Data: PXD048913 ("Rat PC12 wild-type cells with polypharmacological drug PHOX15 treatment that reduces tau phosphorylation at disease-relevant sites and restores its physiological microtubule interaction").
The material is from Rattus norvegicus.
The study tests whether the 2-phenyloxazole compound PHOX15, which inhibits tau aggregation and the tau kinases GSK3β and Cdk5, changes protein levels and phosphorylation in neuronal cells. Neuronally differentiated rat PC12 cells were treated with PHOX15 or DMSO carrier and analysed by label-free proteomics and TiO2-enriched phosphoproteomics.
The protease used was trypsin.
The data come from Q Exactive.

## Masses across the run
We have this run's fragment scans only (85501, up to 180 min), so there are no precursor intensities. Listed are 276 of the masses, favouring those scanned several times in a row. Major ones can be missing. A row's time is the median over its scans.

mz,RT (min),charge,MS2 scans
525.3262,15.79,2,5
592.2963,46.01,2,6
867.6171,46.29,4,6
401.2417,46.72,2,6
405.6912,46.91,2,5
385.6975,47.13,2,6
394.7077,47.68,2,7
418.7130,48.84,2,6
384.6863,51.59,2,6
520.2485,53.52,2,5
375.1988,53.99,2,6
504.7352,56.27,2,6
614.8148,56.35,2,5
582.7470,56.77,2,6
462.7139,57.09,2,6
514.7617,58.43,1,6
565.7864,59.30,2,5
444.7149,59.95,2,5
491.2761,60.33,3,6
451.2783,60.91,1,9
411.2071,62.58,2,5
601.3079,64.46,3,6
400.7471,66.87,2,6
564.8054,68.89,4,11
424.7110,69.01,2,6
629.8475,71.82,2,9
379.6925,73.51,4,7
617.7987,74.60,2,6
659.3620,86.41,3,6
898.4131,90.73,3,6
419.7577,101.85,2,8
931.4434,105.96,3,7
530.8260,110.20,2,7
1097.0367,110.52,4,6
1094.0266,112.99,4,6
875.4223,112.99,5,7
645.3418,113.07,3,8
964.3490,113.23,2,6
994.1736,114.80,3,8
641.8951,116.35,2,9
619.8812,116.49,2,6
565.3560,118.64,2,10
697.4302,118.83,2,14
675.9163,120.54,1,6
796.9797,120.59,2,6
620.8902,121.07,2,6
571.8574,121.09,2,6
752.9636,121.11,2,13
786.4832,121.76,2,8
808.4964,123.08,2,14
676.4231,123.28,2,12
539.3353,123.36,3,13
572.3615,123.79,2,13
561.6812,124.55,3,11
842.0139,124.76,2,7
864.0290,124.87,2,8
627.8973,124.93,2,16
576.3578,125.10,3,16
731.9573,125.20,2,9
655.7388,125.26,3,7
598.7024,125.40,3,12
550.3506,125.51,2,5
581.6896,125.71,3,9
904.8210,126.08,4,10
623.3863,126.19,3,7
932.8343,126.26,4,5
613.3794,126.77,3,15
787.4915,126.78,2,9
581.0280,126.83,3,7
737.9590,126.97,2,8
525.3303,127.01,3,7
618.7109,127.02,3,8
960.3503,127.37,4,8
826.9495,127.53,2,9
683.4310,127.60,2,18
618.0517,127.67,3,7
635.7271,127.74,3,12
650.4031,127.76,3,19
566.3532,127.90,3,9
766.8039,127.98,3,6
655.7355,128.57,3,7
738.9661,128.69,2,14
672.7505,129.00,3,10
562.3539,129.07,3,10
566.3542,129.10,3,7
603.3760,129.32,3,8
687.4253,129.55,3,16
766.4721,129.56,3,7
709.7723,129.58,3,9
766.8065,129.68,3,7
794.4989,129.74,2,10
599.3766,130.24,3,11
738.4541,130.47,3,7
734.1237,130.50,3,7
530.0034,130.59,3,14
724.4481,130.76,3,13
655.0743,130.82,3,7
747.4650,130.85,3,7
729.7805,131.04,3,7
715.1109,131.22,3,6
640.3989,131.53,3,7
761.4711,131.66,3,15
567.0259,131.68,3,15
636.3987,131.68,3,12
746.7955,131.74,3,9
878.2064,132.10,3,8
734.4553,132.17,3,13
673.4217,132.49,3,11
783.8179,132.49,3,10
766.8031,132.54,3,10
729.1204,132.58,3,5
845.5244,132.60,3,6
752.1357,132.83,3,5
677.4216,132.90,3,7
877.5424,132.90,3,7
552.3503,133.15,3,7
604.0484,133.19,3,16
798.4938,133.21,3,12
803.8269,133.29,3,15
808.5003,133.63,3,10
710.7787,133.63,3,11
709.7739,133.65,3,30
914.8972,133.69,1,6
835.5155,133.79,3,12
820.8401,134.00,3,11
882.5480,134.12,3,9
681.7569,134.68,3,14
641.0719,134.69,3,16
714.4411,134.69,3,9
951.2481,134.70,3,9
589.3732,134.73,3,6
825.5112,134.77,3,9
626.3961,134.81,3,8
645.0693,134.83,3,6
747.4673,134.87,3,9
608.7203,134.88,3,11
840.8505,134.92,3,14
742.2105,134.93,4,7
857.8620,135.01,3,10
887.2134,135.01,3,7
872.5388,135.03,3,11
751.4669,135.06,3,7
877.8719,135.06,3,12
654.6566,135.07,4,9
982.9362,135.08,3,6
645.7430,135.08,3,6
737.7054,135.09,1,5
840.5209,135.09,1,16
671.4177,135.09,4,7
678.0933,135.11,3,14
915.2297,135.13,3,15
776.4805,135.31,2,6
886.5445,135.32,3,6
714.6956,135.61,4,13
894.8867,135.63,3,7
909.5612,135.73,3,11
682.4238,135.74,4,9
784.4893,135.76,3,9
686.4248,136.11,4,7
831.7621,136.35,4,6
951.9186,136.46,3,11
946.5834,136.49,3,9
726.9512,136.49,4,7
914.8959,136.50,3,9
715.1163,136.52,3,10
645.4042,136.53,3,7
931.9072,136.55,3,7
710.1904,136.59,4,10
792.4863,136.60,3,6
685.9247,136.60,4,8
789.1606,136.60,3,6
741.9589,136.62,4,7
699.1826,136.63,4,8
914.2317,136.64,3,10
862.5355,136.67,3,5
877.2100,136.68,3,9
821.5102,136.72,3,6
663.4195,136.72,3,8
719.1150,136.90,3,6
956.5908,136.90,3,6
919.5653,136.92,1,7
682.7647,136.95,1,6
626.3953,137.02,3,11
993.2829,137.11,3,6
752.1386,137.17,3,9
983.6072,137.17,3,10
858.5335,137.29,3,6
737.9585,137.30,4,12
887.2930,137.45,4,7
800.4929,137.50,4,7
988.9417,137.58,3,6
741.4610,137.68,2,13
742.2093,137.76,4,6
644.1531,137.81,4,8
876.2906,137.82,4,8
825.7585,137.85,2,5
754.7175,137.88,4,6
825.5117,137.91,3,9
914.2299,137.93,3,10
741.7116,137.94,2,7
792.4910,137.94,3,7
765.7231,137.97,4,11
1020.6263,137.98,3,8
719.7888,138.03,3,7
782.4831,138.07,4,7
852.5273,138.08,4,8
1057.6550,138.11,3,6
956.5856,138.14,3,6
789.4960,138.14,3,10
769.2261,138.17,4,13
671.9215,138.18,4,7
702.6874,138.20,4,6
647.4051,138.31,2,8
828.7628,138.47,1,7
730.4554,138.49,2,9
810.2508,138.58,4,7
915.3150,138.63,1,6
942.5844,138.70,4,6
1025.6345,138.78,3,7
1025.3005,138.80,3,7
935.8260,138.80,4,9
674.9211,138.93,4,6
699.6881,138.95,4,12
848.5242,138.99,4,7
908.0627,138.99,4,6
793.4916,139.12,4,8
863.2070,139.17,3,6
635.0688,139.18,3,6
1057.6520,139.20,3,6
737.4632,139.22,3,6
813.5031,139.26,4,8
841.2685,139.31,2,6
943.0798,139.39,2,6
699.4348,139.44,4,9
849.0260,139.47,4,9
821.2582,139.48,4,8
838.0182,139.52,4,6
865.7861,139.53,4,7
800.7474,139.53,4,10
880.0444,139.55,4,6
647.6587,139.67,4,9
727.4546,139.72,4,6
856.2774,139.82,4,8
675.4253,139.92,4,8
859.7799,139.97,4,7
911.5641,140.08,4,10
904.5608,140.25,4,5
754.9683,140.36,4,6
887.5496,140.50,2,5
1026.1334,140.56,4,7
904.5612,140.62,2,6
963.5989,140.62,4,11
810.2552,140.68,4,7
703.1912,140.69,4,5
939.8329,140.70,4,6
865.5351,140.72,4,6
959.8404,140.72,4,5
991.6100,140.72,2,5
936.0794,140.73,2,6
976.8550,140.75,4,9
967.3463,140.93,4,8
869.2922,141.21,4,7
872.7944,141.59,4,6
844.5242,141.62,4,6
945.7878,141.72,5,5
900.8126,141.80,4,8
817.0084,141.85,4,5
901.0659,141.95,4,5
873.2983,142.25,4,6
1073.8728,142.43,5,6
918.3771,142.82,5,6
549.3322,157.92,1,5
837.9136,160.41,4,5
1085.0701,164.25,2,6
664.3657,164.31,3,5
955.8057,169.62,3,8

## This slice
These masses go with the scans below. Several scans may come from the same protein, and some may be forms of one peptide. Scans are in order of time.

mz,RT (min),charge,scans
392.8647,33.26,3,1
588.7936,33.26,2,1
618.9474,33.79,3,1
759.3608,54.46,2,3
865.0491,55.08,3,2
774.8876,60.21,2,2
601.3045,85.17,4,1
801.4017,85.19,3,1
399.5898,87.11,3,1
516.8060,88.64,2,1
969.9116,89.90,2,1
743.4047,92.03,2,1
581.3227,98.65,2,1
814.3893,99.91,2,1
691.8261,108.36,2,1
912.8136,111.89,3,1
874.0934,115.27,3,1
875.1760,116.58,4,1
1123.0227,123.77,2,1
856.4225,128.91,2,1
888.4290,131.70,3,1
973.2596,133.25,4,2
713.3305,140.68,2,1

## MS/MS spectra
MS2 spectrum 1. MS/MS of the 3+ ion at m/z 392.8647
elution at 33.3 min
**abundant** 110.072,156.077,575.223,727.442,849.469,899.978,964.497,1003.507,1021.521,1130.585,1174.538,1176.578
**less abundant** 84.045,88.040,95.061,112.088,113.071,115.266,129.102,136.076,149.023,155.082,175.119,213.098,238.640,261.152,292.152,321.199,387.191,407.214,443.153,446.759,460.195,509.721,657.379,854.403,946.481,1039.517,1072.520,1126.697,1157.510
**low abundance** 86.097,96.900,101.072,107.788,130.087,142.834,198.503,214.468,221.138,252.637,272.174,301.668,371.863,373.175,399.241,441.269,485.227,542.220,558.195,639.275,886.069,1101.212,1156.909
Best candidate: QRRPPVDDGH 0.90
Source protein: Small integral membrane protein 13 (Smim13, D3ZR35)
Fragment matches:
- 84.045: imm. Q-NH3
- 88.040: imm. D
- 101.072: a1
- 110.072: imm. H
- 112.088: imm. R-NH3
- 156.077: y1
- 213.098: y2
- 221.138: b3++
- 261.152: b4-NH3++
- 387.191: p-NH3+++
- 441.269: b3
- 443.153: y4
- 542.220: y5
- 639.275: y6
- 849.469: b7
- 946.481: b8-H2O
- 964.497: b8
- 1003.507: b9-H2O
- 1021.521: b9

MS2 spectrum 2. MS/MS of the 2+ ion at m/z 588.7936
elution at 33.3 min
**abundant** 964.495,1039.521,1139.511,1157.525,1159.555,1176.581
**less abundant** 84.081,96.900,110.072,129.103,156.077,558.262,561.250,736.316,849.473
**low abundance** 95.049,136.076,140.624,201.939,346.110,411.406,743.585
Same neutral mass as scan 1, in a different charge state and at about the same time. Shared peaks include that scan's b7, b8 and y1.
Best candidate: QRRPPVDDGH 0.90
Source protein: Small integral membrane protein 13 (Smim13, D3ZR35)
Fragment matches:
- 110.072: imm. H
- 156.077: y1
- 736.316: y7
- 849.473: b7
- 964.495: b8
- 1176.581: p

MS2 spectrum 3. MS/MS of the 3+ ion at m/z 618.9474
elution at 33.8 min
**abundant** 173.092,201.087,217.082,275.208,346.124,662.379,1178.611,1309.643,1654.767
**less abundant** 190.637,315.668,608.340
Best candidate: AESEEMETSQAGSKDKK 0.90
Source protein: Heat shock 70 kDa protein 4 (Hspa4, O88600)
Fragment matches:
- 173.092: a2
- 201.087: b2
- 217.082: int ES
- 275.208: y2
- 346.124: int ESE
- 662.379: y6
- 1178.611: y11
- 1309.643: y12
- 1654.767: y15

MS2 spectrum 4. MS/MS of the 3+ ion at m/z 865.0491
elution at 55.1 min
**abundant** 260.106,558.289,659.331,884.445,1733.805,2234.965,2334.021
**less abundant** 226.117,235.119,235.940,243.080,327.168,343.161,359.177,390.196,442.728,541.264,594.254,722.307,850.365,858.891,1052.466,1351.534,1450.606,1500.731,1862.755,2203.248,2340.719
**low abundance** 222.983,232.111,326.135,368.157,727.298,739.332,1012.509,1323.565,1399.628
Best candidate: MQVDQEEPHTEEQQPQTPAENK 0.90
Source protein: Heat shock 70 kDa protein 4 (Hspa4, O88600)
Fragment matches:
- 226.117: int QP
- 232.111: a2
- 235.119: int PH
- 243.080: b2-NH3
- 260.106: b2
- 327.168: int PQT
- 343.161: int QVD
- 359.177: b3
- 368.157: int HTE
- 390.196: y3
- 442.728: y8++
- 541.264: y5-NH3
- 558.289: y5
- 594.254: int PHTEE
- 659.331: y6
- 722.307: int PHTEEQ
- 727.298: b12++
- 858.891: y15-NH3++
- 884.445: y8
- 1012.509: y9
- 1733.805: y15
- 2234.965: y19
- 2334.021: y20

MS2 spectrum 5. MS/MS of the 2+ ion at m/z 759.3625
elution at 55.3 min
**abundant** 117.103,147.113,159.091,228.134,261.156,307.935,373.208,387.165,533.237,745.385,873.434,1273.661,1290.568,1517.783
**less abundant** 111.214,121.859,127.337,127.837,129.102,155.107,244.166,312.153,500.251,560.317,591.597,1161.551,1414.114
Best candidate: VQENSSQLVC[Carbamidomethyl]PEK 0.90
Source protein: tRNA N(3)-cytidine methyltransferase (Mettl2, A6HJX3)
Fragment matches:
- 129.102: y1-H2O
- 147.113: y1
- 228.134: b2
- 373.208: y3
- 533.237: y4
- 745.385: y6
- 873.434: y7
- 1161.551: y10

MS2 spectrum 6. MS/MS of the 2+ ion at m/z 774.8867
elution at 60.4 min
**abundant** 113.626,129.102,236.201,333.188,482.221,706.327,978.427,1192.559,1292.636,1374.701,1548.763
Best candidate: KEVTIEC[Carbamidomethyl]QIDGTR 0.90
Source protein: Sodium/potassium-transporting ATPase subunit beta-3 (Atp1b3, Q63377)
Fragment matches:
- 333.188: y3
- 978.427: y8
- 1192.559: y10
- 1548.763: p

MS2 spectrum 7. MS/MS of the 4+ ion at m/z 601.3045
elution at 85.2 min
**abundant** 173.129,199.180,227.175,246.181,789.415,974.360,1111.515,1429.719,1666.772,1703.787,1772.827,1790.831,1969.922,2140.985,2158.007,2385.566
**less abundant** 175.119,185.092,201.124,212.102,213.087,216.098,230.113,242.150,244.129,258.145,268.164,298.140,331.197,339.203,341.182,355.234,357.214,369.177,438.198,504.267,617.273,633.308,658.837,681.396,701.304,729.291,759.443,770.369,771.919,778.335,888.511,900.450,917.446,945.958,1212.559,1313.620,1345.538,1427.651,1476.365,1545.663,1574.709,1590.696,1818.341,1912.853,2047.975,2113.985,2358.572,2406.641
Best candidate: ILQTGVSLYNTTHGFHEEEVK 0.99
Source protein: Ethylmalonyl-CoA decarboxylase (Echdc1, Q6AYG5)
Fragment matches:
- 199.180: a2
- 227.175: b2
- 244.129: int GVS
- 246.181: y2
- 258.145: int TGV
- 355.234: b3
- 357.214: y3-H2O
- 504.267: y4
- 633.308: y5
- 681.396: b7-H2O
- 770.369: y6
- 917.446: y7
- 1111.515: y9
- 1212.559: y10
- 1313.620: y11
- 1427.651: y12
- 1590.696: y13
- 1703.787: y14
- 1772.827: y15-H2O
- 1790.831: y15
- 2047.975: y18
- 2158.007: y19-H2O

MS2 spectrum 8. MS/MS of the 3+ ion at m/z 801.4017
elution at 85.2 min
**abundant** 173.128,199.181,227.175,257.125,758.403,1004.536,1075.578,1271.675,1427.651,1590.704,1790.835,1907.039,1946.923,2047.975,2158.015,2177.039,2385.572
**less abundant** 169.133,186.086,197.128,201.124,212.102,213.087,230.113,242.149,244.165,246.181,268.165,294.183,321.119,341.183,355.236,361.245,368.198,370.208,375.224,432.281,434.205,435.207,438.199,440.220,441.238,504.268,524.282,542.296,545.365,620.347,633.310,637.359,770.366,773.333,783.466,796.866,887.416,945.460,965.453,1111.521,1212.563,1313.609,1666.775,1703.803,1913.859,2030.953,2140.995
Same neutral mass as scan 7, in a different charge state and at about the same time. The peaks in common include that scan's y9, y10, y11, y12, y13, y14, y15 and y18.
Best candidate: ILQTGVSLYNTTHGFHEEEVK 0.99
Source protein: Ethylmalonyl-CoA decarboxylase (Echdc1, Q6AYG5)
Fragment matches:
- 173.128: int SL-CO
- 199.181: a2
- 201.124: int SL
- 212.102: int QT-H2O
- 227.175: b2
- 230.113: int QT
- 242.149: int LQ
- 246.181: y2
- 355.236: b3
- 375.224: y3
- 504.268: y4
- 633.310: y5
- 770.366: y6
- 887.416: y15-NH3++
- 945.460: y16++
- 965.453: y17-NH3++
- 1111.521: y9
- 1212.563: y10
- 1313.609: y11
- 1427.651: y12
- 1590.704: y13
- 1703.803: y14
- 1790.835: y15
- 1946.923: y17
- 2030.953: y18-NH3
- 2047.975: y18
- 2158.015: y19-H2O

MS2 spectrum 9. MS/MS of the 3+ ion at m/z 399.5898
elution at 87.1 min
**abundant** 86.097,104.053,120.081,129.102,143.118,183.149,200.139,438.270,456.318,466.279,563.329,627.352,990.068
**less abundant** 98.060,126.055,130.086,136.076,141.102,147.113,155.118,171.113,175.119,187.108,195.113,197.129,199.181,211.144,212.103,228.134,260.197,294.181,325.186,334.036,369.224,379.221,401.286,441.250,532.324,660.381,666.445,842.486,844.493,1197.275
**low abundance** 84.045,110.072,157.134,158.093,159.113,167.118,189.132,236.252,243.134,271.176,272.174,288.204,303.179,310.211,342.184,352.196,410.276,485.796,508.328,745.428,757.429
Best candidate: LLKPGGVMLLR 0.99
Source protein: tRNA N(3)-cytidine methyltransferase (Mettl2, A6HJX3)
Fragment matches:
- 86.097: imm. L/I
- 104.053: imm. M
- 158.093: y1-NH3
- 175.119: y1
- 199.181: a2
- 212.103: int PGG
- 271.176: y2-NH3
- 288.204: y2
- 401.286: y3
- 485.796: y9++
- 532.324: y4
- 745.428: y7
- 842.486: y8
Probably co-isolated: NLPLPPPPPPR (3+), giving b2 228.134, b3 325.186, y3 369.224, b4 438.270, y4 466.279, y5 563.329, y6 660.381, y7 757.429

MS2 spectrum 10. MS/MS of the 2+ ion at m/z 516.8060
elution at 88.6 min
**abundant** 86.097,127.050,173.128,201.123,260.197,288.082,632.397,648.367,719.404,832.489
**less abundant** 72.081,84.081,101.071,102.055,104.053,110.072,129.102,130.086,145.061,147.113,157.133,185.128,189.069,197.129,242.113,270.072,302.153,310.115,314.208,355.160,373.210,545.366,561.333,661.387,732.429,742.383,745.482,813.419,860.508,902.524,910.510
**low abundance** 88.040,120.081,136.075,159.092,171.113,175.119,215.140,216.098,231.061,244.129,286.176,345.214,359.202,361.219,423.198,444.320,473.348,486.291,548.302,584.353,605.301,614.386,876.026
Best candidate: SLLASSLSVR 0.99
Source protein: Ethylmalonyl-CoA decarboxylase (Echdc1, Q6AYG5)
Fragment matches:
- 72.081: imm. V
- 86.097: imm. L/I
- 173.128: a2
- 175.119: y1
- 201.123: b2
- 314.208: b3
- 361.219: y3
- 561.333: y5
- 648.367: y6
- 719.404: y7
- 832.489: y8
Probably co-isolated: GDDLSTAILK (2+), giving y1 147.113, y2 260.197, b3 288.082, y4 444.320, y5 545.366, y6 632.397, y7 745.482, y8 860.508

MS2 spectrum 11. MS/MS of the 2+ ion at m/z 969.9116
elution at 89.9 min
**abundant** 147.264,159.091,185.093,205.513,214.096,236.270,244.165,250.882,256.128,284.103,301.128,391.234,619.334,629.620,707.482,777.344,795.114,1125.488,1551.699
Best candidate: WNSPAEEGSSDC[Carbamidomethyl]EVFPK 0.90
Source protein: Heat shock 70 kDa protein 4 (Hspa4, O88600)
Fragment matches:
- 159.091: imm. W
- 185.093: int SP
- 244.165: y2
- 256.128: int SPA
- 284.103: b2-NH3
- 301.128: b2
- 391.234: y3
- 619.334: y5
- 1125.488: y10

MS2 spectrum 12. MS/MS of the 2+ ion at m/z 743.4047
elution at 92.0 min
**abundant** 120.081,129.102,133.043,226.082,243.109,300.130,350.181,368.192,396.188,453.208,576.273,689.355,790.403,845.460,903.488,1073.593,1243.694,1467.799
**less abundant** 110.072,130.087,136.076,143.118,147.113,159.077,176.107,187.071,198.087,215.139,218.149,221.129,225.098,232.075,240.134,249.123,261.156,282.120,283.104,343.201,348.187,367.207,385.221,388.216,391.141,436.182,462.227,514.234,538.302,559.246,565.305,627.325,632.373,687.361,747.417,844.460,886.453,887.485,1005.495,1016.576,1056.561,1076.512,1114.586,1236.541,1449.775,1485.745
Best candidate: QNGIGILTLNNSNK 0.99
Source protein: Ethylmalonyl-CoA decarboxylase (Echdc1, Q6AYG5)
Fragment matches:
- 129.102: y1-H2O
- 130.087: y1-NH3
- 147.113: y1
- 215.139: int LT
- 225.098: b2-H2O
- 226.082: b2-NH3
- 243.109: b2
- 261.156: y2
- 282.120: b3-H2O
- 283.104: b3-NH3
- 300.130: b3
- 348.187: y3
- 396.188: b4-NH3
- 453.208: b5-NH3
- 462.227: y4
- 559.246: y5-NH3
- 565.305: b6-H2O
- 576.273: y5
- 689.355: y6
- 790.403: y7
- 886.453: y8-NH3
- 903.488: y8
- 1016.576: y9
- 1056.561: y10-NH3
- 1073.593: y10
- 1243.694: y12

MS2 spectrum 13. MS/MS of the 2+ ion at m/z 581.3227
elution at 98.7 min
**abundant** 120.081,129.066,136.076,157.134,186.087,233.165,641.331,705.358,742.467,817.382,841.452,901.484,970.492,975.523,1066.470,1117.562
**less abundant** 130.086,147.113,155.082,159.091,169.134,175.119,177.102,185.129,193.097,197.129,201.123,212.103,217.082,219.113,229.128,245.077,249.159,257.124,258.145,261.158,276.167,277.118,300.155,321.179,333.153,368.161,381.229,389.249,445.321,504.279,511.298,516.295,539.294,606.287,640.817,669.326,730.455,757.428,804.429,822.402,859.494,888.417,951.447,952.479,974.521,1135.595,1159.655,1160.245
Best candidate: LFPVVEAMQK 0.99
Source protein: Xyloside xylosyltransferase 1 (Xxylt1, D4ADL7)
Fragment matches:
- 120.081: imm. F
- 130.086: y1-NH3
- 147.113: y1
- 233.165: a2
- 258.145: y2-NH3
- 261.158: b2
- 300.155: int VEA
- 606.287: y5
- 705.358: y6
- 804.429: y7
- 901.484: y8
Probably co-isolated: GAGAFGYFEVTHDITR (3+), giving b2 129.066, y1 175.119, b3 186.087, b4 257.124, y2 276.167, y3 389.249, y4 504.279, y7 841.452, y8 970.492, y9 1117.562

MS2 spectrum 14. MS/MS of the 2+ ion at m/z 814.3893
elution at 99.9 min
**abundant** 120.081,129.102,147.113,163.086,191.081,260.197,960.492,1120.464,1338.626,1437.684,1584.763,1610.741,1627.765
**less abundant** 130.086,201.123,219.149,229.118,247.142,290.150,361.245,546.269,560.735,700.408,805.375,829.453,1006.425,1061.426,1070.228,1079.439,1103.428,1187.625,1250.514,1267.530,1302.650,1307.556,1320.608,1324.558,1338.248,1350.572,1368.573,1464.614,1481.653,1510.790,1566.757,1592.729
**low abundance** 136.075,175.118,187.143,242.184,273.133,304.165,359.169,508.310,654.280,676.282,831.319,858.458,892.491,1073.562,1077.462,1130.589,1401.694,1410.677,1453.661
Best candidate: [Carbamyl]-FVSEDDRNNFTLK 0.80
Source protein: Heat shock 70 kDa protein 4 (Hspa4, O88600), if the peptide is right
Fragment matches:
- 120.081: imm. F
- 129.102: y1-H2O
- 130.086: y1-NH3
- 147.113: y1
- 163.086: a1
- 191.081: b1
- 242.184: y2-H2O
- 260.197: y2
- 290.150: b2
- 359.169: b3-H2O
- 361.245: y3
- 508.310: y4
- 560.735: b9++
- 676.282: b11-NH3++
- 805.375: p-H2O++
- 892.491: y7
- 1006.425: b8
- 1103.428: b9-NH3
- 1120.464: b9
- 1250.514: b10-NH3
- 1267.530: b10
- 1320.608: y11-H2O
- 1338.626: y11
- 1350.572: b11-H2O
- 1368.573: b11
- 1437.684: y12
- 1453.661: a12
- 1464.614: b12-NH3
- 1481.653: b12
- 1627.765: p

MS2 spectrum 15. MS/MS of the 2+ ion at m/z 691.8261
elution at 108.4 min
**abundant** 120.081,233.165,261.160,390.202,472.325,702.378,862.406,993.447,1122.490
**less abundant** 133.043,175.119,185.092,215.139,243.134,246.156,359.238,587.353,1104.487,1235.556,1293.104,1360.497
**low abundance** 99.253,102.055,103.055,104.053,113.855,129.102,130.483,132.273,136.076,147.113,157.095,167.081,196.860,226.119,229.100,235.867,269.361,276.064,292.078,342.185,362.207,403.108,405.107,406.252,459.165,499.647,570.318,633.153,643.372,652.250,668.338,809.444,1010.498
Best candidate: FLEMC[Carbamidomethyl]DDLLAR 0.99
Source protein: Heat shock 70 kDa protein 4 (Hspa4, O88600)
Fragment matches:
- 102.055: imm. E
- 104.053: imm. M
- 120.081: imm. F
- 133.043: imm. C(cam)
- 175.119: y1
- 215.139: int LE-CO
- 233.165: a2
- 243.134: int LE
- 246.156: y2
- 261.160: b2
- 276.064: int C[Carbamidomethyl]D
- 292.078: int MC[Carbamidomethyl]
- 359.238: y3
- 362.207: a3
- 390.202: b3
- 472.325: y4
- 570.318: y5-NH3
- 587.353: y5
- 702.378: y6
- 862.406: y7
- 993.447: y8
- 1104.487: y9-H2O
- 1122.490: y9

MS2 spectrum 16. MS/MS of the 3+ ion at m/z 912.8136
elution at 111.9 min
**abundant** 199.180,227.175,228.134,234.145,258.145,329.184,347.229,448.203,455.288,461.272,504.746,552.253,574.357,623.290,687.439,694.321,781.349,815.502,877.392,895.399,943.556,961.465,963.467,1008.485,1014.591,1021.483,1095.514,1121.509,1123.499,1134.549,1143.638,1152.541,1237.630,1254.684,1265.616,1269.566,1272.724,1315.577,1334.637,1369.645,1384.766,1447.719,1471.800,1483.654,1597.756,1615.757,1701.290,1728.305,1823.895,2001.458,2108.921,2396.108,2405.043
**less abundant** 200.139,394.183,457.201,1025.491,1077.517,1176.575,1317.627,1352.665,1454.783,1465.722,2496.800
Best candidate: AGHQSAAASNLSGLSLQEAQQILNISK 0.99
Source protein: Mitochondrial import inner membrane translocase subunit TIM16 (Magmas-ps1, Q6EIX2)
Fragment matches:
- 199.180: int IL-CO
- 200.139: int NL-CO
- 227.175: int IL
- 228.134: int NL
- 234.145: y2
- 258.145: int LSG
- 329.184: int SLQ
- 347.229: y3
- 394.183: b4
- 448.203: b10++
- 457.201: int QEAQ
- 461.272: y4
- 504.746: b11++
- 552.253: b6
- 574.357: y5
- 623.290: b7
- 687.439: y6
- 694.321: b8
- 781.349: b9
- 815.502: y7
- 877.392: b10-H2O
- 895.399: b10
- 943.556: y8
- 961.465: b20++
- 1008.485: b11
- 1014.591: y9
- 1025.491: b21++
- 1077.517: b12-H2O
- 1095.514: b12
- 1143.638: y10
- 1152.541: b13
- 1237.630: a14
- 1254.684: y11-NH3
- 1265.616: b14
- 1334.637: b15-H2O
- 1352.665: b15
- 1384.766: y12
- 1447.719: b16-H2O
- 1454.783: y13-NH3
- 1465.722: b16
- 1471.800: y13

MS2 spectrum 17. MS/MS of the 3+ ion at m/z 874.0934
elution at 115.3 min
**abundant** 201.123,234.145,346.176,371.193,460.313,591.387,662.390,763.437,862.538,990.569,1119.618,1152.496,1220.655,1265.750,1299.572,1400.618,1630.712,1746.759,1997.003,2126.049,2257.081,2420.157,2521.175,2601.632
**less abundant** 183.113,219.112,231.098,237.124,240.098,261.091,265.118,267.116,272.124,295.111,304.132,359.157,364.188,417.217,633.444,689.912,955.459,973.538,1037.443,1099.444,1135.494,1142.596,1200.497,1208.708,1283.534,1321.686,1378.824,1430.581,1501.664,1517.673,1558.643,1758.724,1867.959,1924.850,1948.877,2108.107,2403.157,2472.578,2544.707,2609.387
Best candidate: VTYMEEERNFTTEQVTAMLLSK 0.99
Source protein: Heat shock 70 kDa protein 4 (Hspa4, O88600)
Fragment matches:
- 183.113: b2-H2O
- 201.123: b2
- 231.098: int TE
- 234.145: y2
- 237.124: int TY-CO
- 261.091: int ME
- 265.118: int TY
- 267.116: int YM-CO
- 295.111: int YM
- 304.132: int TAM
- 346.176: b3-H2O
- 359.157: int TEQ
- 364.188: b3
- 417.217: int TAML
- 460.313: y4
- 662.390: y6
- 763.437: y7
- 973.538: y9-NH3
- 990.569: y9
- 1119.618: y10
- 1152.496: b9
- 1220.655: y11
- 1299.572: b10
- 1321.686: y12
- 1400.618: b11
- 1501.664: b12
- 1630.712: b13
- 1867.959: y16
- 1997.003: y17
- 2126.049: y18
- 2257.081: y19
- 2403.157: y20-NH3
- 2420.157: y20
- 2521.175: y21

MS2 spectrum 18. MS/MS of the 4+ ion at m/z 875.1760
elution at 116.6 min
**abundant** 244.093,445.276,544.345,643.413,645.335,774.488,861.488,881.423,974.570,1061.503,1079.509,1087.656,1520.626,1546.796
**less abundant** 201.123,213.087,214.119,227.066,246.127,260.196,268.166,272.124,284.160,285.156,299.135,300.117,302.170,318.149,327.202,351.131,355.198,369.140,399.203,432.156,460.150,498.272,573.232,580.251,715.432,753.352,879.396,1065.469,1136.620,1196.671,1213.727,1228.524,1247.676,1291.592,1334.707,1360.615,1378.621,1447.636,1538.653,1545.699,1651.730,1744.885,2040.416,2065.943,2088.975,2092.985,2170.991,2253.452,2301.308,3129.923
Best candidate: DQIPSPGLMVFPKPPTALDYTYSMSDPHTYK at M+1 0.60
Source protein: Sodium/potassium-transporting ATPase subunit beta-3 (Atp1b3, Q63377), if the peptide is right
Fragment matches:
- 227.066: b2-NH3
- 244.093: b2
- 645.335: y5
- 1065.469: y9
- 1228.524: y10

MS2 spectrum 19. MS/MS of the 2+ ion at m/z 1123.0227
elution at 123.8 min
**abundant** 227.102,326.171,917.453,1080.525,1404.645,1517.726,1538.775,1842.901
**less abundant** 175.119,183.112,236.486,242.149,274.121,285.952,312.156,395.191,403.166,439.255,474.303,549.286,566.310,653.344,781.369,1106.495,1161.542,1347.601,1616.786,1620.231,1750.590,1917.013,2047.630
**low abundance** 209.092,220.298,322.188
Best candidate: LC[Carbamidomethyl]EPEVLGSVEDTYSPFFR 0.99
Source protein: Zinc finger CCCH domain-containing protein 14 (Zc3h14, Q7TMD5)
Fragment matches:
- 175.119: y1
- 209.092: int EP-H2O
- 227.102: int EP
- 274.121: b2
- 322.188: y2
- 326.171: int PEV
- 403.166: b3
- 439.255: int PEVL
- 549.286: y4-NH3
- 566.310: y4
- 653.344: y5
- 917.453: y7
- 1404.645: y12
- 1517.726: y13
- 1616.786: y14
- 1842.901: y16

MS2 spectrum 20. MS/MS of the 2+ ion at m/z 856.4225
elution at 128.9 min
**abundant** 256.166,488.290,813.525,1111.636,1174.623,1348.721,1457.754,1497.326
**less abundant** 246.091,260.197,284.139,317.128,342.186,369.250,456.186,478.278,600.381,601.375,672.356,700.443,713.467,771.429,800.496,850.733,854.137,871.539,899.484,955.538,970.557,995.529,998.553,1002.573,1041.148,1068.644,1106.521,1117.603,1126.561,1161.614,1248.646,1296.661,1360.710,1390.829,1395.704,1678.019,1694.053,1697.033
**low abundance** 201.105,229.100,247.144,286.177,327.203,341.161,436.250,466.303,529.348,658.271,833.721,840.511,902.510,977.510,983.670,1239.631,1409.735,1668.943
Best candidate: MNAFSGAMMLQLLER 0.90
Source protein: Ethylmalonyl-CoA decarboxylase (Echdc1, Q6AYG5)
Fragment matches:
- 246.091: b2
- 317.128: b3
- 902.510: y7
- 1161.614: y10
- 1248.646: y11
- 1395.704: y12

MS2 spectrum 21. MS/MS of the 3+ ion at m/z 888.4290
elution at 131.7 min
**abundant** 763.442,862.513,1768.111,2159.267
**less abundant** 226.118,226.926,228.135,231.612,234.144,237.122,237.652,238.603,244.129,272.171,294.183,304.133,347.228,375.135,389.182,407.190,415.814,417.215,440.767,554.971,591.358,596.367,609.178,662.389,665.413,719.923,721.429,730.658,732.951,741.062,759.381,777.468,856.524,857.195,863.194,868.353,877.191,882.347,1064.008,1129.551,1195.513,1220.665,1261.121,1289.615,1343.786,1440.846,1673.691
Relative to scan 17, the neutral mass is about 43.01 Da heavier. Recurring here: that scan's y2, y6, y7 and y11. Moved by the same mass: scan 17's b2 to 244.129, b3 to 407.190, b9 to 1195.513, b13 to 1673.691.
Best candidate: [Carbamyl]-VTYMEEERNFTTEQVTAMLLSK 0.90
Source protein: Heat shock 70 kDa protein 4 (Hspa4, O88600)
Fragment matches:
- 226.118: b2-H2O
- 234.144: y2
- 244.129: b2
- 304.133: int TAM
- 347.228: y3
- 389.182: b3-H2O
- 407.190: b3
- 417.215: int TAML
- 591.358: y5
- 662.389: y6
- 763.442: y7
- 862.513: y8
- 1195.513: b9
- 1220.665: y11
- 1261.121: y21++
- 1673.691: b13

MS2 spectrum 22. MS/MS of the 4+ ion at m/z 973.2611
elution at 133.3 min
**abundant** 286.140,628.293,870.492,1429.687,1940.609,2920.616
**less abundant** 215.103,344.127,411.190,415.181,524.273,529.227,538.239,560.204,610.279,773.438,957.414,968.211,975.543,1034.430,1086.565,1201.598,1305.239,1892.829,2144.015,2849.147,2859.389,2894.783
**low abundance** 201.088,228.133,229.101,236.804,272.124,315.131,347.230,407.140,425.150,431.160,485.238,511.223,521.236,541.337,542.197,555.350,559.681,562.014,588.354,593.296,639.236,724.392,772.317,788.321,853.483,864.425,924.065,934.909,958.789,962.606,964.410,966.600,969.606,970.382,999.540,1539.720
Best candidate: no peptide assigned

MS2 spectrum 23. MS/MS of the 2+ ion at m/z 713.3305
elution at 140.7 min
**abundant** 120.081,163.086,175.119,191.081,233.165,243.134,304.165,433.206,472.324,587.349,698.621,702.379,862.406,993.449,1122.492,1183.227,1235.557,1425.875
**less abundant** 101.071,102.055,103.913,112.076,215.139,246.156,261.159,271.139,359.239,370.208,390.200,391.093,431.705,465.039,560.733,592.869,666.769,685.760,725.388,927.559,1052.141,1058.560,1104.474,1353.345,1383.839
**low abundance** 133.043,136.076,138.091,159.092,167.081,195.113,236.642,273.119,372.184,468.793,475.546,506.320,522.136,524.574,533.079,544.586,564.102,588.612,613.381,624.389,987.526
Relative to scan 15, this peptide measures about 43.01 Da heavier. Recurring here: scan 15's y2, y3, y4, y5, y6, y7, y8 and y9. Shifted by that mass: that scan's b2 to 304.165, b3 to 433.206.
Best candidate: [Carbamyl]-FLEMC[Carbamidomethyl]DDLLAR 0.85
Source protein: Heat shock 70 kDa protein 4 (Hspa4, O88600)
Fragment matches:
- 102.055: imm. E
- 120.081: imm. F
- 133.043: imm. C(cam)
- 163.086: a1
- 175.119: y1
- 191.081: b1
- 215.139: int LE-CO
- 243.134: int LE
- 246.156: y2
- 304.165: b2
- 359.239: y3
- 391.093: int C[Carbamidomethyl]DD
- 431.705: y7++
- 433.206: b3
- 472.324: y4
- 587.349: y5
- 702.379: y6
- 862.406: y7
- 993.449: y8
- 1104.474: y9-H2O
- 1122.492: y9
- 1235.557: y10

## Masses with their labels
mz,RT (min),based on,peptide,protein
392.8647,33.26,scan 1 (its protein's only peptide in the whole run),QRRPPVDDGH,Smim13 (rests on one peptide)
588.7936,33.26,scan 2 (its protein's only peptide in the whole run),QRRPPVDDGH,Smim13 (rests on one peptide)
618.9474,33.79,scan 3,AESEEMETSQAGSKDKK,Hspa4
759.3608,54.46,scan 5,VQENSSQLVC[Carbamidomethyl]PEK,Mettl2
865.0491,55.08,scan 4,MQVDQEEPHTEEQQPQTPAENK,Hspa4
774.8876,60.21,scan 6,KEVTIEC[Carbamidomethyl]QIDGTR,Atp1b3
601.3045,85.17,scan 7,ILQTGVSLYNTTHGFHEEEVK,Echdc1
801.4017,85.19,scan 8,ILQTGVSLYNTTHGFHEEEVK,Echdc1
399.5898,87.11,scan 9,LLKPGGVMLLR,Mettl2
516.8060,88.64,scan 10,SLLASSLSVR,Echdc1
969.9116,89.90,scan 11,WNSPAEEGSSDC[Carbamidomethyl]EVFPK,Hspa4
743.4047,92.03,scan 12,QNGIGILTLNNSNK,Echdc1
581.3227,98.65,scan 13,LFPVVEAMQK,Xxylt1
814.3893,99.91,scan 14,[Carbamyl]-FVSEDDRNNFTLK (uncertain),"Hspa4, if the peptide is right"
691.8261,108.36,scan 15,FLEMC[Carbamidomethyl]DDLLAR,Hspa4
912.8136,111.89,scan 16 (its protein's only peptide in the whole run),AGHQSAAASNLSGLSLQEAQQILNISK,Magmas-ps1 (rests on one peptide)
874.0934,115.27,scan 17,VTYMEEERNFTTEQVTAMLLSK,Hspa4
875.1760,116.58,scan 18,DQIPSPGLMVFPKPPTALDYTYSMSDPHTYK at M+1 (uncertain),"Atp1b3, if the peptide is right"
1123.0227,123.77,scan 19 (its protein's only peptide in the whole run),LC[Carbamidomethyl]EPEVLGSVEDTYSPFFR,Zc3h14 (rests on one peptide)
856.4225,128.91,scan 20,MNAFSGAMMLQLLER,Echdc1
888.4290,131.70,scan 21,[Carbamyl]-VTYMEEERNFTTEQVTAMLLSK,Hspa4
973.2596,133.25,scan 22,no label,-
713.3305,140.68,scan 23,[Carbamyl]-FLEMC[Carbamidomethyl]DDLLAR,Hspa4

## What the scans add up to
- Scans 3, 4, 11, 15, 17, 21 and 23: 5 peptides of Heat shock 70 kDa protein 4 (Hspa4, O88600). These scans cover residues 103-124, 306-316, 406-422 and 522-560 of its 840 residues. Scan 14 may belong here too.
- Scans 5 and 9: 2 peptides of tRNA N(3)-cytidine methyltransferase (Mettl2, A6HJX3). These scans cover residues 54-66 and 279-289 of its 385 residues.
- Scans 7, 8, 10, 12 and 20: 4 peptides of Ethylmalonyl-CoA decarboxylase (Echdc1, Q6AYG5). These scans cover residues 4-13, 16-36 and 53-81 of its 299 residues.